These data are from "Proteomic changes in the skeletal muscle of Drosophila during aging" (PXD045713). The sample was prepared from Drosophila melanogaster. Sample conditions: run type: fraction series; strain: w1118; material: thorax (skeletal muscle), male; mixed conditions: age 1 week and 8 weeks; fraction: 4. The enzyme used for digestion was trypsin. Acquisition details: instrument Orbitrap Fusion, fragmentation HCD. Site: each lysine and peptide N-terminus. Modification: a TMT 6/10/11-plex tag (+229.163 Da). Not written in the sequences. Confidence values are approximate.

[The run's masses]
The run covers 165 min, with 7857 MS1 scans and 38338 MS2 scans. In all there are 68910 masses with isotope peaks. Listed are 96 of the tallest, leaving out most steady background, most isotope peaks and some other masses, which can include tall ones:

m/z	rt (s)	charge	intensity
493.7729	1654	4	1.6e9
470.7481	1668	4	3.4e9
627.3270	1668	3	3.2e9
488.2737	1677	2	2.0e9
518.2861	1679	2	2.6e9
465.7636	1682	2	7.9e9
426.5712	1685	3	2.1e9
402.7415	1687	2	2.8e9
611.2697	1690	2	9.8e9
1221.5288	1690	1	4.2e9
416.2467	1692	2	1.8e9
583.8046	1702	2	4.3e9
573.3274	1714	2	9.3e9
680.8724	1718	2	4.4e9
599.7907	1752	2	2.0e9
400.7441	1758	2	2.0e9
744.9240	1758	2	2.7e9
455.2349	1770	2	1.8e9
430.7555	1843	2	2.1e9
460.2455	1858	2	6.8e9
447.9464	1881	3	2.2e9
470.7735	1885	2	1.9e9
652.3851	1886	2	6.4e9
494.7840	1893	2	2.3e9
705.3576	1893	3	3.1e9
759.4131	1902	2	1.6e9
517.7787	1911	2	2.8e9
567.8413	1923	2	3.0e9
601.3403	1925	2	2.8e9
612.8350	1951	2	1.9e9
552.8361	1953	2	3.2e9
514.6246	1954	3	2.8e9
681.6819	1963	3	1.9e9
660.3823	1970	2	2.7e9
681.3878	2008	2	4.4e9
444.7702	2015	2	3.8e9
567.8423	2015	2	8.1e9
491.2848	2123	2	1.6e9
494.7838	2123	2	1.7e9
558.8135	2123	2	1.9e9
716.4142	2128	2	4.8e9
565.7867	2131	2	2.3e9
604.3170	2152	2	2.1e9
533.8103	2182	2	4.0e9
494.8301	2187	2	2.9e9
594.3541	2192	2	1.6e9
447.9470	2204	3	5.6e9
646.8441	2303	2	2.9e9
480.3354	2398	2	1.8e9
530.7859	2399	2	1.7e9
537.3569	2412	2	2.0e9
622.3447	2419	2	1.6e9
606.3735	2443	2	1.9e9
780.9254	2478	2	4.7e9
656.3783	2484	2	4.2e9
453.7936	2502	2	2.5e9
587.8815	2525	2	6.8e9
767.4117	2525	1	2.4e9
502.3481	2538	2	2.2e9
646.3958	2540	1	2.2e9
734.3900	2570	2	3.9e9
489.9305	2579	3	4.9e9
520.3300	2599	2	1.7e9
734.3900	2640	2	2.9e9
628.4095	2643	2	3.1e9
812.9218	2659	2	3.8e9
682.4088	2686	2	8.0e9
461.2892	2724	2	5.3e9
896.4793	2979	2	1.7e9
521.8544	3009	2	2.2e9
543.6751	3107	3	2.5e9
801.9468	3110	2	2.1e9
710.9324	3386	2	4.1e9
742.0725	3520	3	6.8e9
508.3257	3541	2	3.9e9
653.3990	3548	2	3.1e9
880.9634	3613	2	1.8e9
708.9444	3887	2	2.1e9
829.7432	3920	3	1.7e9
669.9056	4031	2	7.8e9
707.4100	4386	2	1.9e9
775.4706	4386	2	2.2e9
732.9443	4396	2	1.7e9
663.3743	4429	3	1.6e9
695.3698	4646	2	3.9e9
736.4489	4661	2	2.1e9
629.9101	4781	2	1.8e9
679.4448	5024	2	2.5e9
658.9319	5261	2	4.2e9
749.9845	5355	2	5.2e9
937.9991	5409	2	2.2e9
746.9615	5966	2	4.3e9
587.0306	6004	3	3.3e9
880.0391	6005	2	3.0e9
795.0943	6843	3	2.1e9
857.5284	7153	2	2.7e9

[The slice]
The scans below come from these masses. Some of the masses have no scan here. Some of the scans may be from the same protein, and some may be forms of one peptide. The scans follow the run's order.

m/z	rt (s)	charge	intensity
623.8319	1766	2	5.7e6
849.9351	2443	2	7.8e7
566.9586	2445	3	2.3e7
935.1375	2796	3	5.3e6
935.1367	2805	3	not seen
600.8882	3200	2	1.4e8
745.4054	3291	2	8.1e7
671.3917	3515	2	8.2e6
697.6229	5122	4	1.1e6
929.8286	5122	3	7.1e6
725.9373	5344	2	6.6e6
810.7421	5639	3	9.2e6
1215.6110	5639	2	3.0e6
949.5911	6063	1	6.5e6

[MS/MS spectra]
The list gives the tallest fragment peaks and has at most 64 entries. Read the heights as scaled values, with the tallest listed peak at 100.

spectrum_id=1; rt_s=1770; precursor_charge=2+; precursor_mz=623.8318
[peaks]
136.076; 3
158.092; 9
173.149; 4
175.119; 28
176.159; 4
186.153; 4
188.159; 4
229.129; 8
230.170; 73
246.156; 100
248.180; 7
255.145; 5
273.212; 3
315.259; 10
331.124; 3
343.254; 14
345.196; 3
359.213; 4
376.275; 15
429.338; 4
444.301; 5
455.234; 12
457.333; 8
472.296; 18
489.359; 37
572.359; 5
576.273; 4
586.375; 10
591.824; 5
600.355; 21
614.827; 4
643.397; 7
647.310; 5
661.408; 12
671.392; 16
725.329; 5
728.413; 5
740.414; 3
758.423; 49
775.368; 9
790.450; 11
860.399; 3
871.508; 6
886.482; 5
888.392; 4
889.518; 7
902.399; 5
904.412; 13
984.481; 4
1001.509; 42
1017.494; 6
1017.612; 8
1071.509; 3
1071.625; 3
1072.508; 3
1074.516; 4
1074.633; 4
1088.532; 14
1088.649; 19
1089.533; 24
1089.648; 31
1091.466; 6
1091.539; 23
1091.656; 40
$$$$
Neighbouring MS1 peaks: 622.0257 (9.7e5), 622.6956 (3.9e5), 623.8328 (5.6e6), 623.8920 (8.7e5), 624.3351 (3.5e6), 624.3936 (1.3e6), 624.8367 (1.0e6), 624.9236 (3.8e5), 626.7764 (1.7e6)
Ranking:
- LEQASQDAR | confident, 99%
Source protein: Zinc finger protein swm (swm, Q9VIV2)
Identified fragments:
- 158.092: y1-NH3
- 175.119: y1
- 229.129: y2-NH3
- 230.170: whole tag
- 246.156: y2
- 315.259: a1
- 331.124: internal SQD
- 343.254: b1
- 444.301: a2
- 472.296: b2
- 572.359: a3
- 576.273: y5
- 600.355: b3
- 614.827: prec-H2O++
- 643.397: a4
- 647.310: y6
- 671.392: b4
- 740.414: b5-H2O
- 758.423: b5
- 775.368: y7
- 886.482: b6
- 904.412: y8
- 984.481: b7-NH3
- 1001.509: b7

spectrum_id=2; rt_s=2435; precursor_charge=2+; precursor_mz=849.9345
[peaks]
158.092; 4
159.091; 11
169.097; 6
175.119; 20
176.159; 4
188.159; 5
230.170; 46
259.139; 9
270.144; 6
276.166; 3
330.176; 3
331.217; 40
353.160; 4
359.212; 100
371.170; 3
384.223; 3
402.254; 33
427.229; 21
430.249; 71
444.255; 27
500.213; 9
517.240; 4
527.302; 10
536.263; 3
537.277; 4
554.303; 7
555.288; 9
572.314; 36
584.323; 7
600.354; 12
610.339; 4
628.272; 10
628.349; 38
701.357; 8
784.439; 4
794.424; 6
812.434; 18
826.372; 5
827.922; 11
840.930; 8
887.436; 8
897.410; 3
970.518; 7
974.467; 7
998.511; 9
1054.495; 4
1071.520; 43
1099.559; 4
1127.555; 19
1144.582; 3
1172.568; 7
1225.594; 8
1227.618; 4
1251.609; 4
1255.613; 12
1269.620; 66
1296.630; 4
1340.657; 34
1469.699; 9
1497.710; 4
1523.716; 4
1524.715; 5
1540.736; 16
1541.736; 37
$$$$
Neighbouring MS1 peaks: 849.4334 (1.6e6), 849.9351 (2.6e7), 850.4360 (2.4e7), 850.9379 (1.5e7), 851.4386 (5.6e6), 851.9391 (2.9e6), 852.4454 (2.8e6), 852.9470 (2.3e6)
Ranking:
- EAPTPSWEQPATR | confident, 99%
Source protein: Uncharacterized protein, isoform T (CG3950, M9PDW8)
Identified fragments:
- 158.092: y1-NH3
- 159.091: Imm-W
- 169.097: internal AP
- 175.119: y1
- 230.170: whole tag
- 259.139: y2-NH3
- 270.144: internal APT
- 276.166: y2
- 330.176: y3-NH3
- 331.217: a1
- 353.160: internal PSW-H2O
- 359.212: b1
- 371.170: internal PSW
- 402.254: a2
- 427.229: y4-NH3
- 430.249: b2
- 444.255: y4
- 500.213: internal PSWE
- 527.302: b3
- 536.263: y9++
- 554.303: y5-H2O
- 555.288: y5-NH3
- 572.314: y5
- 600.354: a4
- 610.339: b4-H2O
- 628.272: internal PSWEQ
- 628.349: b4
- 701.357: y6
- 784.439: a6
- 794.424: b6-H2O
- 812.434: b6
- 840.930: prec-H2O++
- 887.436: y7
- 970.518: a7
- 974.467: y8
- 998.511: b7
- 1054.495: y9-NH3
- 1071.520: y9
- 1099.559: a8
- 1127.555: b8
- 1172.568: y10
- 1227.618: a9
- 1251.609: y11-H2O
- 1255.613: b9
- 1269.620: y11
- 1340.657: y12

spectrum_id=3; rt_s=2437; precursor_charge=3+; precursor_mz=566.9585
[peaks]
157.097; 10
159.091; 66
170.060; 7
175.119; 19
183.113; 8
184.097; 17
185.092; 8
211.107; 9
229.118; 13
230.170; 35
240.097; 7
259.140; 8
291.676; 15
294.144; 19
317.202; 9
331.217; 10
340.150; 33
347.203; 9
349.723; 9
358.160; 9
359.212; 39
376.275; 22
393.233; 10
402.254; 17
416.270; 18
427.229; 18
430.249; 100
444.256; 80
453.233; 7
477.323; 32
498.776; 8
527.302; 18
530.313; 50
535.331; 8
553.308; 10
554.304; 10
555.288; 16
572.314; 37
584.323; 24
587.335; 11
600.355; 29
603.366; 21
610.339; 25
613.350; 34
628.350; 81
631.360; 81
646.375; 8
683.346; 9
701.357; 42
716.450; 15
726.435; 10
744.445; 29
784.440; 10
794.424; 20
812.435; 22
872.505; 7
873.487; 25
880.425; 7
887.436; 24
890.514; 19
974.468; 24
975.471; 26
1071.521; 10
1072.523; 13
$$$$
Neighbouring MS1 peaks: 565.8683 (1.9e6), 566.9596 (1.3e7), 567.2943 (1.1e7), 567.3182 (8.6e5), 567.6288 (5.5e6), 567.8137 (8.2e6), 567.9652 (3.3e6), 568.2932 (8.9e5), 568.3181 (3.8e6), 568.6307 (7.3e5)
The same neutral mass as scan 2, at another charge and at about the same time. Recurring here: scan 2's b6, y1, y4, y5, y6, y7, y8 and y9.
Ranking:
- EAPTPSWEQPATR | confident, 99%
Source protein: Uncharacterized protein, isoform T (CG3950, M9PDW8)
Identified fragments:
- 157.097: internal PS-CO
- 159.091: Imm-W
- 175.119: y1
- 185.092: internal PS
- 230.170: whole tag
- 259.140: y2-NH3
- 331.217: a1
- 347.203: y3
- 359.212: b1
- 402.254: a2
- 427.229: y4-NH3
- 430.249: b2
- 444.256: y4
- 527.302: b3
- 554.304: y5-H2O
- 555.288: y5-NH3
- 572.314: y5
- 600.355: a4
- 610.339: b4-H2O
- 628.350: b4
- 683.346: y6-H2O
- 701.357: y6
- 784.440: a6
- 794.424: b6-H2O
- 812.435: b6
- 887.436: y7
- 974.468: y8
- 975.471: y8 13C
- 1071.521: y9
- 1072.523: y9 13C

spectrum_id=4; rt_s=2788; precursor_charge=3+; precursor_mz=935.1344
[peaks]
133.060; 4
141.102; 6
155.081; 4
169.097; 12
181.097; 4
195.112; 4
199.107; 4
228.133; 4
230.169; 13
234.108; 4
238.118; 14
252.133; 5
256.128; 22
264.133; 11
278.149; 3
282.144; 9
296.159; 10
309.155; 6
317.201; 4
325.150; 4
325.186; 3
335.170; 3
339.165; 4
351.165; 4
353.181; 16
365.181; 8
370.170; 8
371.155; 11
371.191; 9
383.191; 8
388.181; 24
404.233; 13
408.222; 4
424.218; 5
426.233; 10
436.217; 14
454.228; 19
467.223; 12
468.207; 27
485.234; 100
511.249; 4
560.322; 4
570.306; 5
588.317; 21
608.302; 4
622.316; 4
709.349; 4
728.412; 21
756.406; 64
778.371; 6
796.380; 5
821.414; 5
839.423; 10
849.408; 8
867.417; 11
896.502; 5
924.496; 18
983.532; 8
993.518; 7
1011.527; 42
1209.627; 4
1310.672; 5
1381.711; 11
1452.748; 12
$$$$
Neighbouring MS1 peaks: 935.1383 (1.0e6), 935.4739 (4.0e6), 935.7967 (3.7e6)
Ranking:
- SSPSPAPASPTTAAPPTSAPASSAPPGTN | confident, 99%
Source protein: a variant or close relative of Uncharacterized protein, isoform T (CG3950, M9PDW8)
Identified fragments:
- 133.060: y1
- 141.102: internal PA-CO
- 155.081: internal PG
- 169.097: internal PA
- 181.097: internal PT-H2O
- 195.112: internal PP
- 199.107: internal PT
- 230.169: whole tag
- 234.108: y2
- 238.118: internal SPA-H2O
- 252.133: internal PPG
- 256.128: internal SPA
- 264.133: internal PSP-H2O
- 278.149: internal PPT-H2O
- 282.144: internal PSP
- 296.159: internal PPT
- 317.201: b1
- 353.181: internal PSPA
- 370.170: y4-H2O
- 371.155: y4-NH3
- 371.191: internal PTTA
- 383.191: internal PPTS
- 388.181: y4
- 404.233: b2
- 424.218: internal PAPAS
- 454.228: internal PASPT
- 467.223: y5-H2O
- 468.207: y5-NH3
- 485.234: y5
- 511.249: internal PASSAP
- 560.322: a4
- 570.306: b4-H2O
- 588.317: b4
- 728.412: a6
- 756.406: b6
- 896.502: a8
- 924.496: b8
- 983.532: a9
- 993.518: b9-H2O
- 1011.527: b9
- 1209.627: b11
- 1310.672: b12
- 1381.711: b13
- 1452.748: b14

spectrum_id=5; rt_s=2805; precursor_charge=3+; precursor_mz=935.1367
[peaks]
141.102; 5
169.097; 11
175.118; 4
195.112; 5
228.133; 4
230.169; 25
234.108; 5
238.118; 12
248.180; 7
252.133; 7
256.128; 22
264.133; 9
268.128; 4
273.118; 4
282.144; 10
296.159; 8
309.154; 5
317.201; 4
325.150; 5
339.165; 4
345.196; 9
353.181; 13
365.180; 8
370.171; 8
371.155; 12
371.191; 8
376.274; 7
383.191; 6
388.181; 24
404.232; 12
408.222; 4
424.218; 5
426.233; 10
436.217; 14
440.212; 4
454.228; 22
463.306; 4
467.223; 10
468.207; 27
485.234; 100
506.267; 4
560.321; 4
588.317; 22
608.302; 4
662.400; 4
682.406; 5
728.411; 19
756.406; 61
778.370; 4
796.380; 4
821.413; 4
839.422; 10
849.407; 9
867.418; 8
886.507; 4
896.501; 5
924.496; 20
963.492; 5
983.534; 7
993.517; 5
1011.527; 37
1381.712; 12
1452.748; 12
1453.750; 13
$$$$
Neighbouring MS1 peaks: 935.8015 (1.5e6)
The same precursor as scan 4 and at about the same time. The peaks in common include that scan's b6, b8, b9, b13, b14, y2, y4 and y5.
Ranking:
- SSPSPAPASPTTAAPPTSAPASSAPPGTN | probable, 90%
Source protein: a variant or close relative of Uncharacterized protein, isoform T (CG3950, M9PDW8)
Identified fragments:
- 141.102: internal PA-CO
- 169.097: internal PA
- 195.112: internal PP
- 230.169: whole tag
- 234.108: y2
- 238.118: internal SPA-H2O
- 252.133: internal PPG
- 256.128: internal SPA
- 264.133: internal PSP-H2O
- 273.118: y3-H2O
- 282.144: internal PSP
- 296.159: internal PPT
- 317.201: b1
- 353.181: internal PSPA
- 370.171: y4-H2O
- 371.155: y4-NH3
- 371.191: internal PTTA
- 383.191: internal PPTS
- 388.181: y4
- 404.232: b2
- 424.218: internal PAPAS
- 454.228: internal PASPT
- 467.223: y5-H2O
- 468.207: y5-NH3
- 485.234: y5
- 560.321: a4
- 588.317: b4
- 728.411: a6
- 756.406: b6
- 896.501: a8
- 924.496: b8
- 983.534: a9
- 993.517: b9-H2O
- 1011.527: b9
- 1381.712: b13
- 1452.748: b14
- 1453.750: b14 13C

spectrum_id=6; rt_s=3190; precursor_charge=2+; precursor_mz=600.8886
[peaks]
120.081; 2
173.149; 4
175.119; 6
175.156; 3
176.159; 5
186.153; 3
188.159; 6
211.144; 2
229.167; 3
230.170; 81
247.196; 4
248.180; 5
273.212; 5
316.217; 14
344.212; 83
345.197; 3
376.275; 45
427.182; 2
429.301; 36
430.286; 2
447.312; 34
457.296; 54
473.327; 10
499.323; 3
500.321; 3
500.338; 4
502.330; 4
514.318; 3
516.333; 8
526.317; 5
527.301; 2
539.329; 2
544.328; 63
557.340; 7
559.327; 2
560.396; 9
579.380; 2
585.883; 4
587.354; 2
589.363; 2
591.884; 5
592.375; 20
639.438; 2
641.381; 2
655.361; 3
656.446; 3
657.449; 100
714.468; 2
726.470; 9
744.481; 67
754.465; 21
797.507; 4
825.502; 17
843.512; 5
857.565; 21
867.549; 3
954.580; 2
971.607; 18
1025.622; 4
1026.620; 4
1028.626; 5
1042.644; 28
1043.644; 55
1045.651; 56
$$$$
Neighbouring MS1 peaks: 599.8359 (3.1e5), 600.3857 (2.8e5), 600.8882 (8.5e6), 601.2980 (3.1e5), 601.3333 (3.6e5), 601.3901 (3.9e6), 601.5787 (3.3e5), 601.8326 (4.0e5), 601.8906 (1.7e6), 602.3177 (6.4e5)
Ranking:
- NISPLAK | confident, 99%
Source protein: Uncharacterized protein, isoform T (CG3950, M9PDW8)
Identified fragments:
- 211.144: internal PL
- 230.170: whole tag
- 316.217: a1
- 344.212: b1
- 376.275: y1
- 429.301: a2
- 430.286: y2-NH3
- 447.312: y2
- 457.296: b2
- 516.333: a3
- 526.317: b3-H2O
- 527.301: b3-NH3
- 544.328: b3
- 560.396: y3
- 591.884: prec-H2O++
- 592.375: prec-NH3++
- 639.438: y4-H2O
- 641.381: b4
- 657.449: y4
- 726.470: y5-H2O
- 744.481: y5
- 754.465: b5
- 797.507: a6
- 825.502: b6
- 857.565: y6

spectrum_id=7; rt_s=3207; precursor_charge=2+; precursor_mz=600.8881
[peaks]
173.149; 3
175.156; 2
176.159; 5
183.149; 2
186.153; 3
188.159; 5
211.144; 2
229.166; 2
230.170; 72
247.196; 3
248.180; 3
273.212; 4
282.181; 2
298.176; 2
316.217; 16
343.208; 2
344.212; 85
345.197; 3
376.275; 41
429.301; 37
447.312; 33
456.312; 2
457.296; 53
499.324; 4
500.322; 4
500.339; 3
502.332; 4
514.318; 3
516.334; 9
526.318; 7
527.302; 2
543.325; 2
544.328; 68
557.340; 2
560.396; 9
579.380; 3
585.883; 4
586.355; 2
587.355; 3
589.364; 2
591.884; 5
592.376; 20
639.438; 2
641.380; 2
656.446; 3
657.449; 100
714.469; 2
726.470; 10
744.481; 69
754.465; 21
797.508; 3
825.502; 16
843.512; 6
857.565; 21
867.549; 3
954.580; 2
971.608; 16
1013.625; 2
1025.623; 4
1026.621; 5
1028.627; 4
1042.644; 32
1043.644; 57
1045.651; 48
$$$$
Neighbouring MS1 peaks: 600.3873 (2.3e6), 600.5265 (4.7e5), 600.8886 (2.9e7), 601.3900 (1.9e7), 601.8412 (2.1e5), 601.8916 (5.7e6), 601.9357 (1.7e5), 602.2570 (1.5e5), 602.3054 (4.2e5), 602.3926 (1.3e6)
Same precursor as scan 6 and at about the same time. The peaks in common include scan 6's b5, b6, y1, y2, y3, y4, y5 and y6.
Ranking:
- NISPLAK | confident, 99%
Source protein: Uncharacterized protein, isoform T (CG3950, M9PDW8)
Identified fragments:
- 183.149: internal PL-CO
- 211.144: internal PL
- 230.170: whole tag
- 282.181: internal PLA
- 298.176: internal ISP
- 316.217: a1
- 344.212: b1
- 376.275: y1
- 429.301: a2
- 447.312: y2
- 457.296: b2
- 516.334: a3
- 526.318: b3-H2O
- 527.302: b3-NH3
- 544.328: b3
- 560.396: y3
- 591.884: prec-H2O++
- 592.376: prec-NH3++
- 639.438: y4-H2O
- 641.380: b4
- 657.449: y4
- 726.470: y5-H2O
- 744.481: y5
- 754.465: b5
- 797.508: a6
- 825.502: b6
- 857.565: y6

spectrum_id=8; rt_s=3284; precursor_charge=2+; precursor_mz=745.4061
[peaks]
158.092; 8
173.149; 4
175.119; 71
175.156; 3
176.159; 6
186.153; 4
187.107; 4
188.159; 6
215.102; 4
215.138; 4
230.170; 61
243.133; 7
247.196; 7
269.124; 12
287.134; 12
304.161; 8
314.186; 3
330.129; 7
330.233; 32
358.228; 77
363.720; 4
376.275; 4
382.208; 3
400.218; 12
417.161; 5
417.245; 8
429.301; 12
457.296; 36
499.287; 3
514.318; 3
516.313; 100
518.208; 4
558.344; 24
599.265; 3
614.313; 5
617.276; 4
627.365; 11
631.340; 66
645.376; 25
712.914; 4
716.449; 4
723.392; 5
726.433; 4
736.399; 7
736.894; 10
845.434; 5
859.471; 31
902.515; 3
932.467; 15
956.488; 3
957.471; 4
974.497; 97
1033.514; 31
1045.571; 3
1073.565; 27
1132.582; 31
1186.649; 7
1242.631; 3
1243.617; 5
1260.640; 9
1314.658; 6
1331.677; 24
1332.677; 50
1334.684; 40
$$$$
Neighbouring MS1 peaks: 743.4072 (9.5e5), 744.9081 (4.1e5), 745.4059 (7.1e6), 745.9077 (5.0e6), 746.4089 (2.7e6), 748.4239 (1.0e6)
Ranking:
- QVTSVDDVLER | confident, 99%
Source protein: Uncharacterized protein, isoform T (CG3950, M9PDW8)
Identified fragments:
- 158.092: y1-NH3
- 175.119: y1
- 187.107: internal SV
- 215.102: internal VD
- 215.138: internal LE-CO
- 230.170: whole tag
- 243.133: internal LE
- 287.134: y2-NH3
- 304.161: y2
- 330.129: internal VDD
- 330.233: a1
- 358.228: b1
- 400.218: y3-NH3
- 417.161: internal SVDD
- 417.245: y3
- 429.301: a2
- 457.296: b2
- 499.287: y4-NH3
- 516.313: y4
- 558.344: b3
- 614.313: y5-NH3
- 627.365: b4-H2O
- 631.340: y5
- 645.376: b4
- 726.433: b5-H2O
- 736.399: prec-H2O++
- 736.894: prec-NH3++
- 845.434: y7
- 859.471: b6
- 932.467: y8
- 956.488: b7-H2O
- 957.471: b7-NH3
- 974.497: b7
- 1033.514: y9
- 1045.571: a8
- 1073.565: b8
- 1132.582: y10
- 1186.649: b9

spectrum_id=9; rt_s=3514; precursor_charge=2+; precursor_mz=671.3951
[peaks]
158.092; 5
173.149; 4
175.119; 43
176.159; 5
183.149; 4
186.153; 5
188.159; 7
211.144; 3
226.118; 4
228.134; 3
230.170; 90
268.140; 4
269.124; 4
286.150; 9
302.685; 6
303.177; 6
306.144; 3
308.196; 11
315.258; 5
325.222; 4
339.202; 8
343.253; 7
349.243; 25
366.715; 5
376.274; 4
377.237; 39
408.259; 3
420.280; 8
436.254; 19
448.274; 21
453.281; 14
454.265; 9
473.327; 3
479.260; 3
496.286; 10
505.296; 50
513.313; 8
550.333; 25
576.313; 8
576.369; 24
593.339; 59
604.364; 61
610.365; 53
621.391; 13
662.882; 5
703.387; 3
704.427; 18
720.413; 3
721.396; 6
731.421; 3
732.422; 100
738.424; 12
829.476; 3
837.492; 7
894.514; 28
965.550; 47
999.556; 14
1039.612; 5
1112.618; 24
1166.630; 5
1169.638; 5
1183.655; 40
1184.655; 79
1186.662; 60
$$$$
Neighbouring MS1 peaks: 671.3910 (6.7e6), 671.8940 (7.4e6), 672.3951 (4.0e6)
Ranking:
- FAGVQPPLQR | confident, 99%
Source protein: Angiotensin-converting enzyme (Ance-5, Q95U59)
Identified fragments:
- 158.092: y1-NH3
- 175.119: y1
- 183.149: internal PL-CO
- 211.144: internal PL
- 226.118: internal QP
- 228.134: internal VQ
- 230.170: whole tag
- 286.150: y2-NH3
- 303.177: y2
- 308.196: internal PPL
- 339.202: internal PLQ
- 349.243: a1
- 377.237: b1
- 420.280: a2
- 436.254: internal QPPL
- 448.274: b2
- 496.286: y4-NH3
- 505.296: b3
- 513.313: y4
- 576.369: a4
- 593.339: y5-NH3
- 604.364: b4
- 610.365: y5
- 662.882: prec-NH3++
- 704.427: a5
- 721.396: y6-NH3
- 732.422: b5
- 738.424: y6
- 829.476: b6
- 837.492: y7
- 894.514: y8
- 965.550: y9
- 1039.612: b8

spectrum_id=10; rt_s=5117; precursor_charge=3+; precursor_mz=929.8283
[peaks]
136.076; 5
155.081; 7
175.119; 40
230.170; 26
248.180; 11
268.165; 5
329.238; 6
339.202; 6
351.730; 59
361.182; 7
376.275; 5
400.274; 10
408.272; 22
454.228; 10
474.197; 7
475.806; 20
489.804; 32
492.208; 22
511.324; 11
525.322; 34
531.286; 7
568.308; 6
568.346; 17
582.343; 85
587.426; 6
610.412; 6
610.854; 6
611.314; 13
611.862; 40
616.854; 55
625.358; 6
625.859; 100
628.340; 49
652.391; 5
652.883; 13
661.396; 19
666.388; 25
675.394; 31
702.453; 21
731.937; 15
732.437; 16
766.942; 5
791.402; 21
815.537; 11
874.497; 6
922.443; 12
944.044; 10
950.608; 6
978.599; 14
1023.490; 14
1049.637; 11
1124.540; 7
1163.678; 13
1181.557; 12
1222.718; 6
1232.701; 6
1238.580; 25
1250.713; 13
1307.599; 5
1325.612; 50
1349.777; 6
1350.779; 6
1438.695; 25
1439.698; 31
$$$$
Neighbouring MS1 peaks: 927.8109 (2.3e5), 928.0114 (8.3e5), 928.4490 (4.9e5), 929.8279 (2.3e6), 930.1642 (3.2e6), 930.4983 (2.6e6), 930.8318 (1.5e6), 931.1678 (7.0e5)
Ranking:
- KDLYANSVLSGGTTMYPGIADR | confident, 99%
Source protein: Actin, indirect flight muscle (Act88F, P83967)
Identified fragments:
- 136.076: Imm-Y
- 155.081: internal PG
- 175.119: y1
- 230.170: whole tag
- 268.165: internal PGI
- 339.202: internal PGIA
- 351.730: b2++
- 361.182: y3
- 408.272: b3++
- 454.228: internal PGIAD
- 489.804: b4++
- 525.322: b5++
- 531.286: y5
- 582.343: b6++
- 587.426: b1
- 611.314: y6-NH3
- 616.854: b7-H2O++
- 625.859: b7++
- 628.340: y6
- 666.388: b8-H2O++
- 675.394: b8++
- 702.453: b2
- 731.937: b9++
- 732.437: b9++ 13C
- 766.942: b10-NH3++
- 791.402: y7
- 815.537: b3
- 922.443: y8
- 950.608: a4
- 978.599: b4
- 1023.490: y9
- 1049.637: b5
- 1124.540: y10
- 1163.678: b6
- 1181.557: y11
- 1222.718: a7
- 1232.701: b7-H2O
- 1238.580: y12
- 1250.713: b7
- 1307.599: y13-H2O
- 1325.612: y13
- 1349.777: b8
- 1350.779: b8 13C
- 1438.695: y14
- 1439.698: y14 13C

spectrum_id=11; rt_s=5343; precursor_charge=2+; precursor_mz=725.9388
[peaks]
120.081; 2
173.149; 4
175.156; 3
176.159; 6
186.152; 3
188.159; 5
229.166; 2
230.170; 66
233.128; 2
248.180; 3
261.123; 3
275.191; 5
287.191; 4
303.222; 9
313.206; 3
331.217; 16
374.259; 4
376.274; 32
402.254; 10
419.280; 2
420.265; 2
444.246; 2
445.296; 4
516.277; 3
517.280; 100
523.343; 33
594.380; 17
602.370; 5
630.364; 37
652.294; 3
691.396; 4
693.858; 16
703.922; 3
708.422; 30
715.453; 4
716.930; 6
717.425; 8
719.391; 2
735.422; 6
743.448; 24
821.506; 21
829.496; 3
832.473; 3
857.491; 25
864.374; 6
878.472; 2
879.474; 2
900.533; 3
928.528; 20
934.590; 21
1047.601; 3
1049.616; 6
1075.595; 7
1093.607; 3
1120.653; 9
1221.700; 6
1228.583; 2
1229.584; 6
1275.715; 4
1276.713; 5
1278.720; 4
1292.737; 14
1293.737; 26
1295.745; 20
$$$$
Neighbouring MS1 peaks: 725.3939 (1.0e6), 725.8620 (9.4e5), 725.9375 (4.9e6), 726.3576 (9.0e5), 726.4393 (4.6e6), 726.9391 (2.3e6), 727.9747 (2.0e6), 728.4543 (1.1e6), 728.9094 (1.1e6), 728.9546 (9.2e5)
Ranking:
- TADIINAFK | confident, 99%
Source protein: TBC1 domain family member 23 (TBC1D23, Q9VPW9)
Identified fragments:
- 120.081: Imm-F
- 230.170: whole tag
- 303.222: a1
- 331.217: b1
- 374.259: a2
- 376.274: y1
- 402.254: b2
- 517.280: b3
- 523.343: y2
- 594.380: y3
- 602.370: a4
- 630.364: b4
- 691.396: y4-NH3
- 708.422: y4
- 715.453: a5
- 716.930: prec-H2O++
- 717.425: prec-NH3++
- 743.448: b5
- 821.506: y5
- 829.496: a6
- 857.491: b6
- 900.533: a7
- 928.528: b7
- 934.590: y6
- 1047.601: a8
- 1049.616: y7
- 1075.595: b8
- 1120.653: y8

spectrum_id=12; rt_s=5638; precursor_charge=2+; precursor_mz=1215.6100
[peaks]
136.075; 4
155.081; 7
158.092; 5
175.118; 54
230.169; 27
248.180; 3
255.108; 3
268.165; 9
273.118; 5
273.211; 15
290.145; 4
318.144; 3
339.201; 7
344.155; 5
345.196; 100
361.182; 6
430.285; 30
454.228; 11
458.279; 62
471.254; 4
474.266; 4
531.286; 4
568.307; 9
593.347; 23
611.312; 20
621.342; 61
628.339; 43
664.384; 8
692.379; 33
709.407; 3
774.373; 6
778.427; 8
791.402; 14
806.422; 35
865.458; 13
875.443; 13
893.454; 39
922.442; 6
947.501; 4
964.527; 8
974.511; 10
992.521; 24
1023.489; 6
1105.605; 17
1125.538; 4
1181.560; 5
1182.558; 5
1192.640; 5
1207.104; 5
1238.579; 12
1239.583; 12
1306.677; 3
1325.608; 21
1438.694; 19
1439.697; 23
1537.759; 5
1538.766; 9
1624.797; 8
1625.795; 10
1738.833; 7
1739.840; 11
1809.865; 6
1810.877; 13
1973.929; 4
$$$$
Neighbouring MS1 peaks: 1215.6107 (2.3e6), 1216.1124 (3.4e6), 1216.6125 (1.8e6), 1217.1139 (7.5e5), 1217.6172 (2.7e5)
Compared with scan 10, the neutral mass is about 357.26 Da lighter. The peaks in common include that scan's y6, y7, y8, y9, y11, y12, y13 and y14. Moved by the same mass: that scan's b2 to 345.196 (b1 here), b3 to 458.279 (b2 here), b4 to 621.342 (b3 here), b5 to 692.379 (b4 here), b6 to 806.422 (b5 here).
Ranking:
- DLYANSVLSGGTTMYPGIADR | confident, 99%
Source protein: Actin, indirect flight muscle (Act88F, P83967)
Identified fragments:
- 136.075: Imm-Y
- 155.081: internal PG
- 158.092: y1-NH3
- 175.118: y1
- 230.169: whole tag
- 268.165: internal PGI
- 273.118: y2-NH3
- 290.145: y2
- 318.144: internal YPG
- 339.201: internal PGIA
- 344.155: y3-NH3
- 345.196: b1
- 361.182: y3
- 430.285: a2
- 454.228: internal PGIAD
- 458.279: b2
- 474.266: y4
- 531.286: y5
- 593.347: a3
- 611.312: y6-NH3
- 621.342: b3
- 628.339: y6
- 664.384: a4
- 692.379: b4
- 774.373: y7-NH3
- 778.427: a5
- 791.402: y7
- 806.422: b5
- 865.458: a6
- 875.443: b6-H2O
- 893.454: b6
- 922.442: y8
- 964.527: a7
- 974.511: b7-H2O
- 992.521: b7
- 1023.489: y9
- 1105.605: b8
- 1181.560: y11
- 1182.558: y11 13C
- 1192.640: b9
- 1207.104: prec-NH3++
- 1238.579: y12
- 1239.583: y12 13C
- 1306.677: b11
- 1325.608: y13
- 1438.694: y14
- 1439.697: y14 13C
- 1537.759: y15
- 1538.766: y15 13C
- 1624.797: y16
- 1625.795: y16 13C
- 1738.833: y17
- 1739.840: y17 13C
- 1809.865: y18
- 1810.877: y18 13C

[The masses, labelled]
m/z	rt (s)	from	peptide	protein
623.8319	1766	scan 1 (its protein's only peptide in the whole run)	LEQASQDAR	swm (rests on one peptide)
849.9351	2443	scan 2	EAPTPSWEQPATR	Uncharacterized protein, isoform T (M9PDW8)
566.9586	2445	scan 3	EAPTPSWEQPATR	Uncharacterized protein, isoform T (M9PDW8)
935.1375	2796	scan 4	SSPSPAPASPTTAAPPTSAPASSAPPGTN	a variant or close relative of Uncharacterized protein, isoform T (M9PDW8)
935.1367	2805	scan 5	SSPSPAPASPTTAAPPTSAPASSAPPGTN	a variant or close relative of Uncharacterized protein, isoform T (M9PDW8)
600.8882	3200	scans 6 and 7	NISPLAK	Uncharacterized protein, isoform T (M9PDW8)
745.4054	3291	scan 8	QVTSVDDVLER	Uncharacterized protein, isoform T (M9PDW8)
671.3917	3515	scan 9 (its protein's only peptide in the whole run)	FAGVQPPLQR	Ance-5 (rests on one peptide)
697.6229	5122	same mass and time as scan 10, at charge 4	KDLYANSVLSGGTTMYPGIADR	Act88F
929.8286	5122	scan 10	KDLYANSVLSGGTTMYPGIADR	Act88F
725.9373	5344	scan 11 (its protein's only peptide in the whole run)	TADIINAFK	TBC1D23 (rests on one peptide)
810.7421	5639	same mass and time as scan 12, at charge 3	DLYANSVLSGGTTMYPGIADR	Act88F
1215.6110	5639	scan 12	DLYANSVLSGGTTMYPGIADR	Act88F
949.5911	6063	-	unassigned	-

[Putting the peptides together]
- Scans 2, 3, 4, 5, 6, 7 and 8: 4 peptides of Uncharacterized protein, isoform T (CG3950, M9PDW8) or of its close relatives.
- Scans 10 and 12: 2 peptides of Actin, indirect flight muscle (Act88F, P83967). These scans cover residues 292-313 of its 376 residues.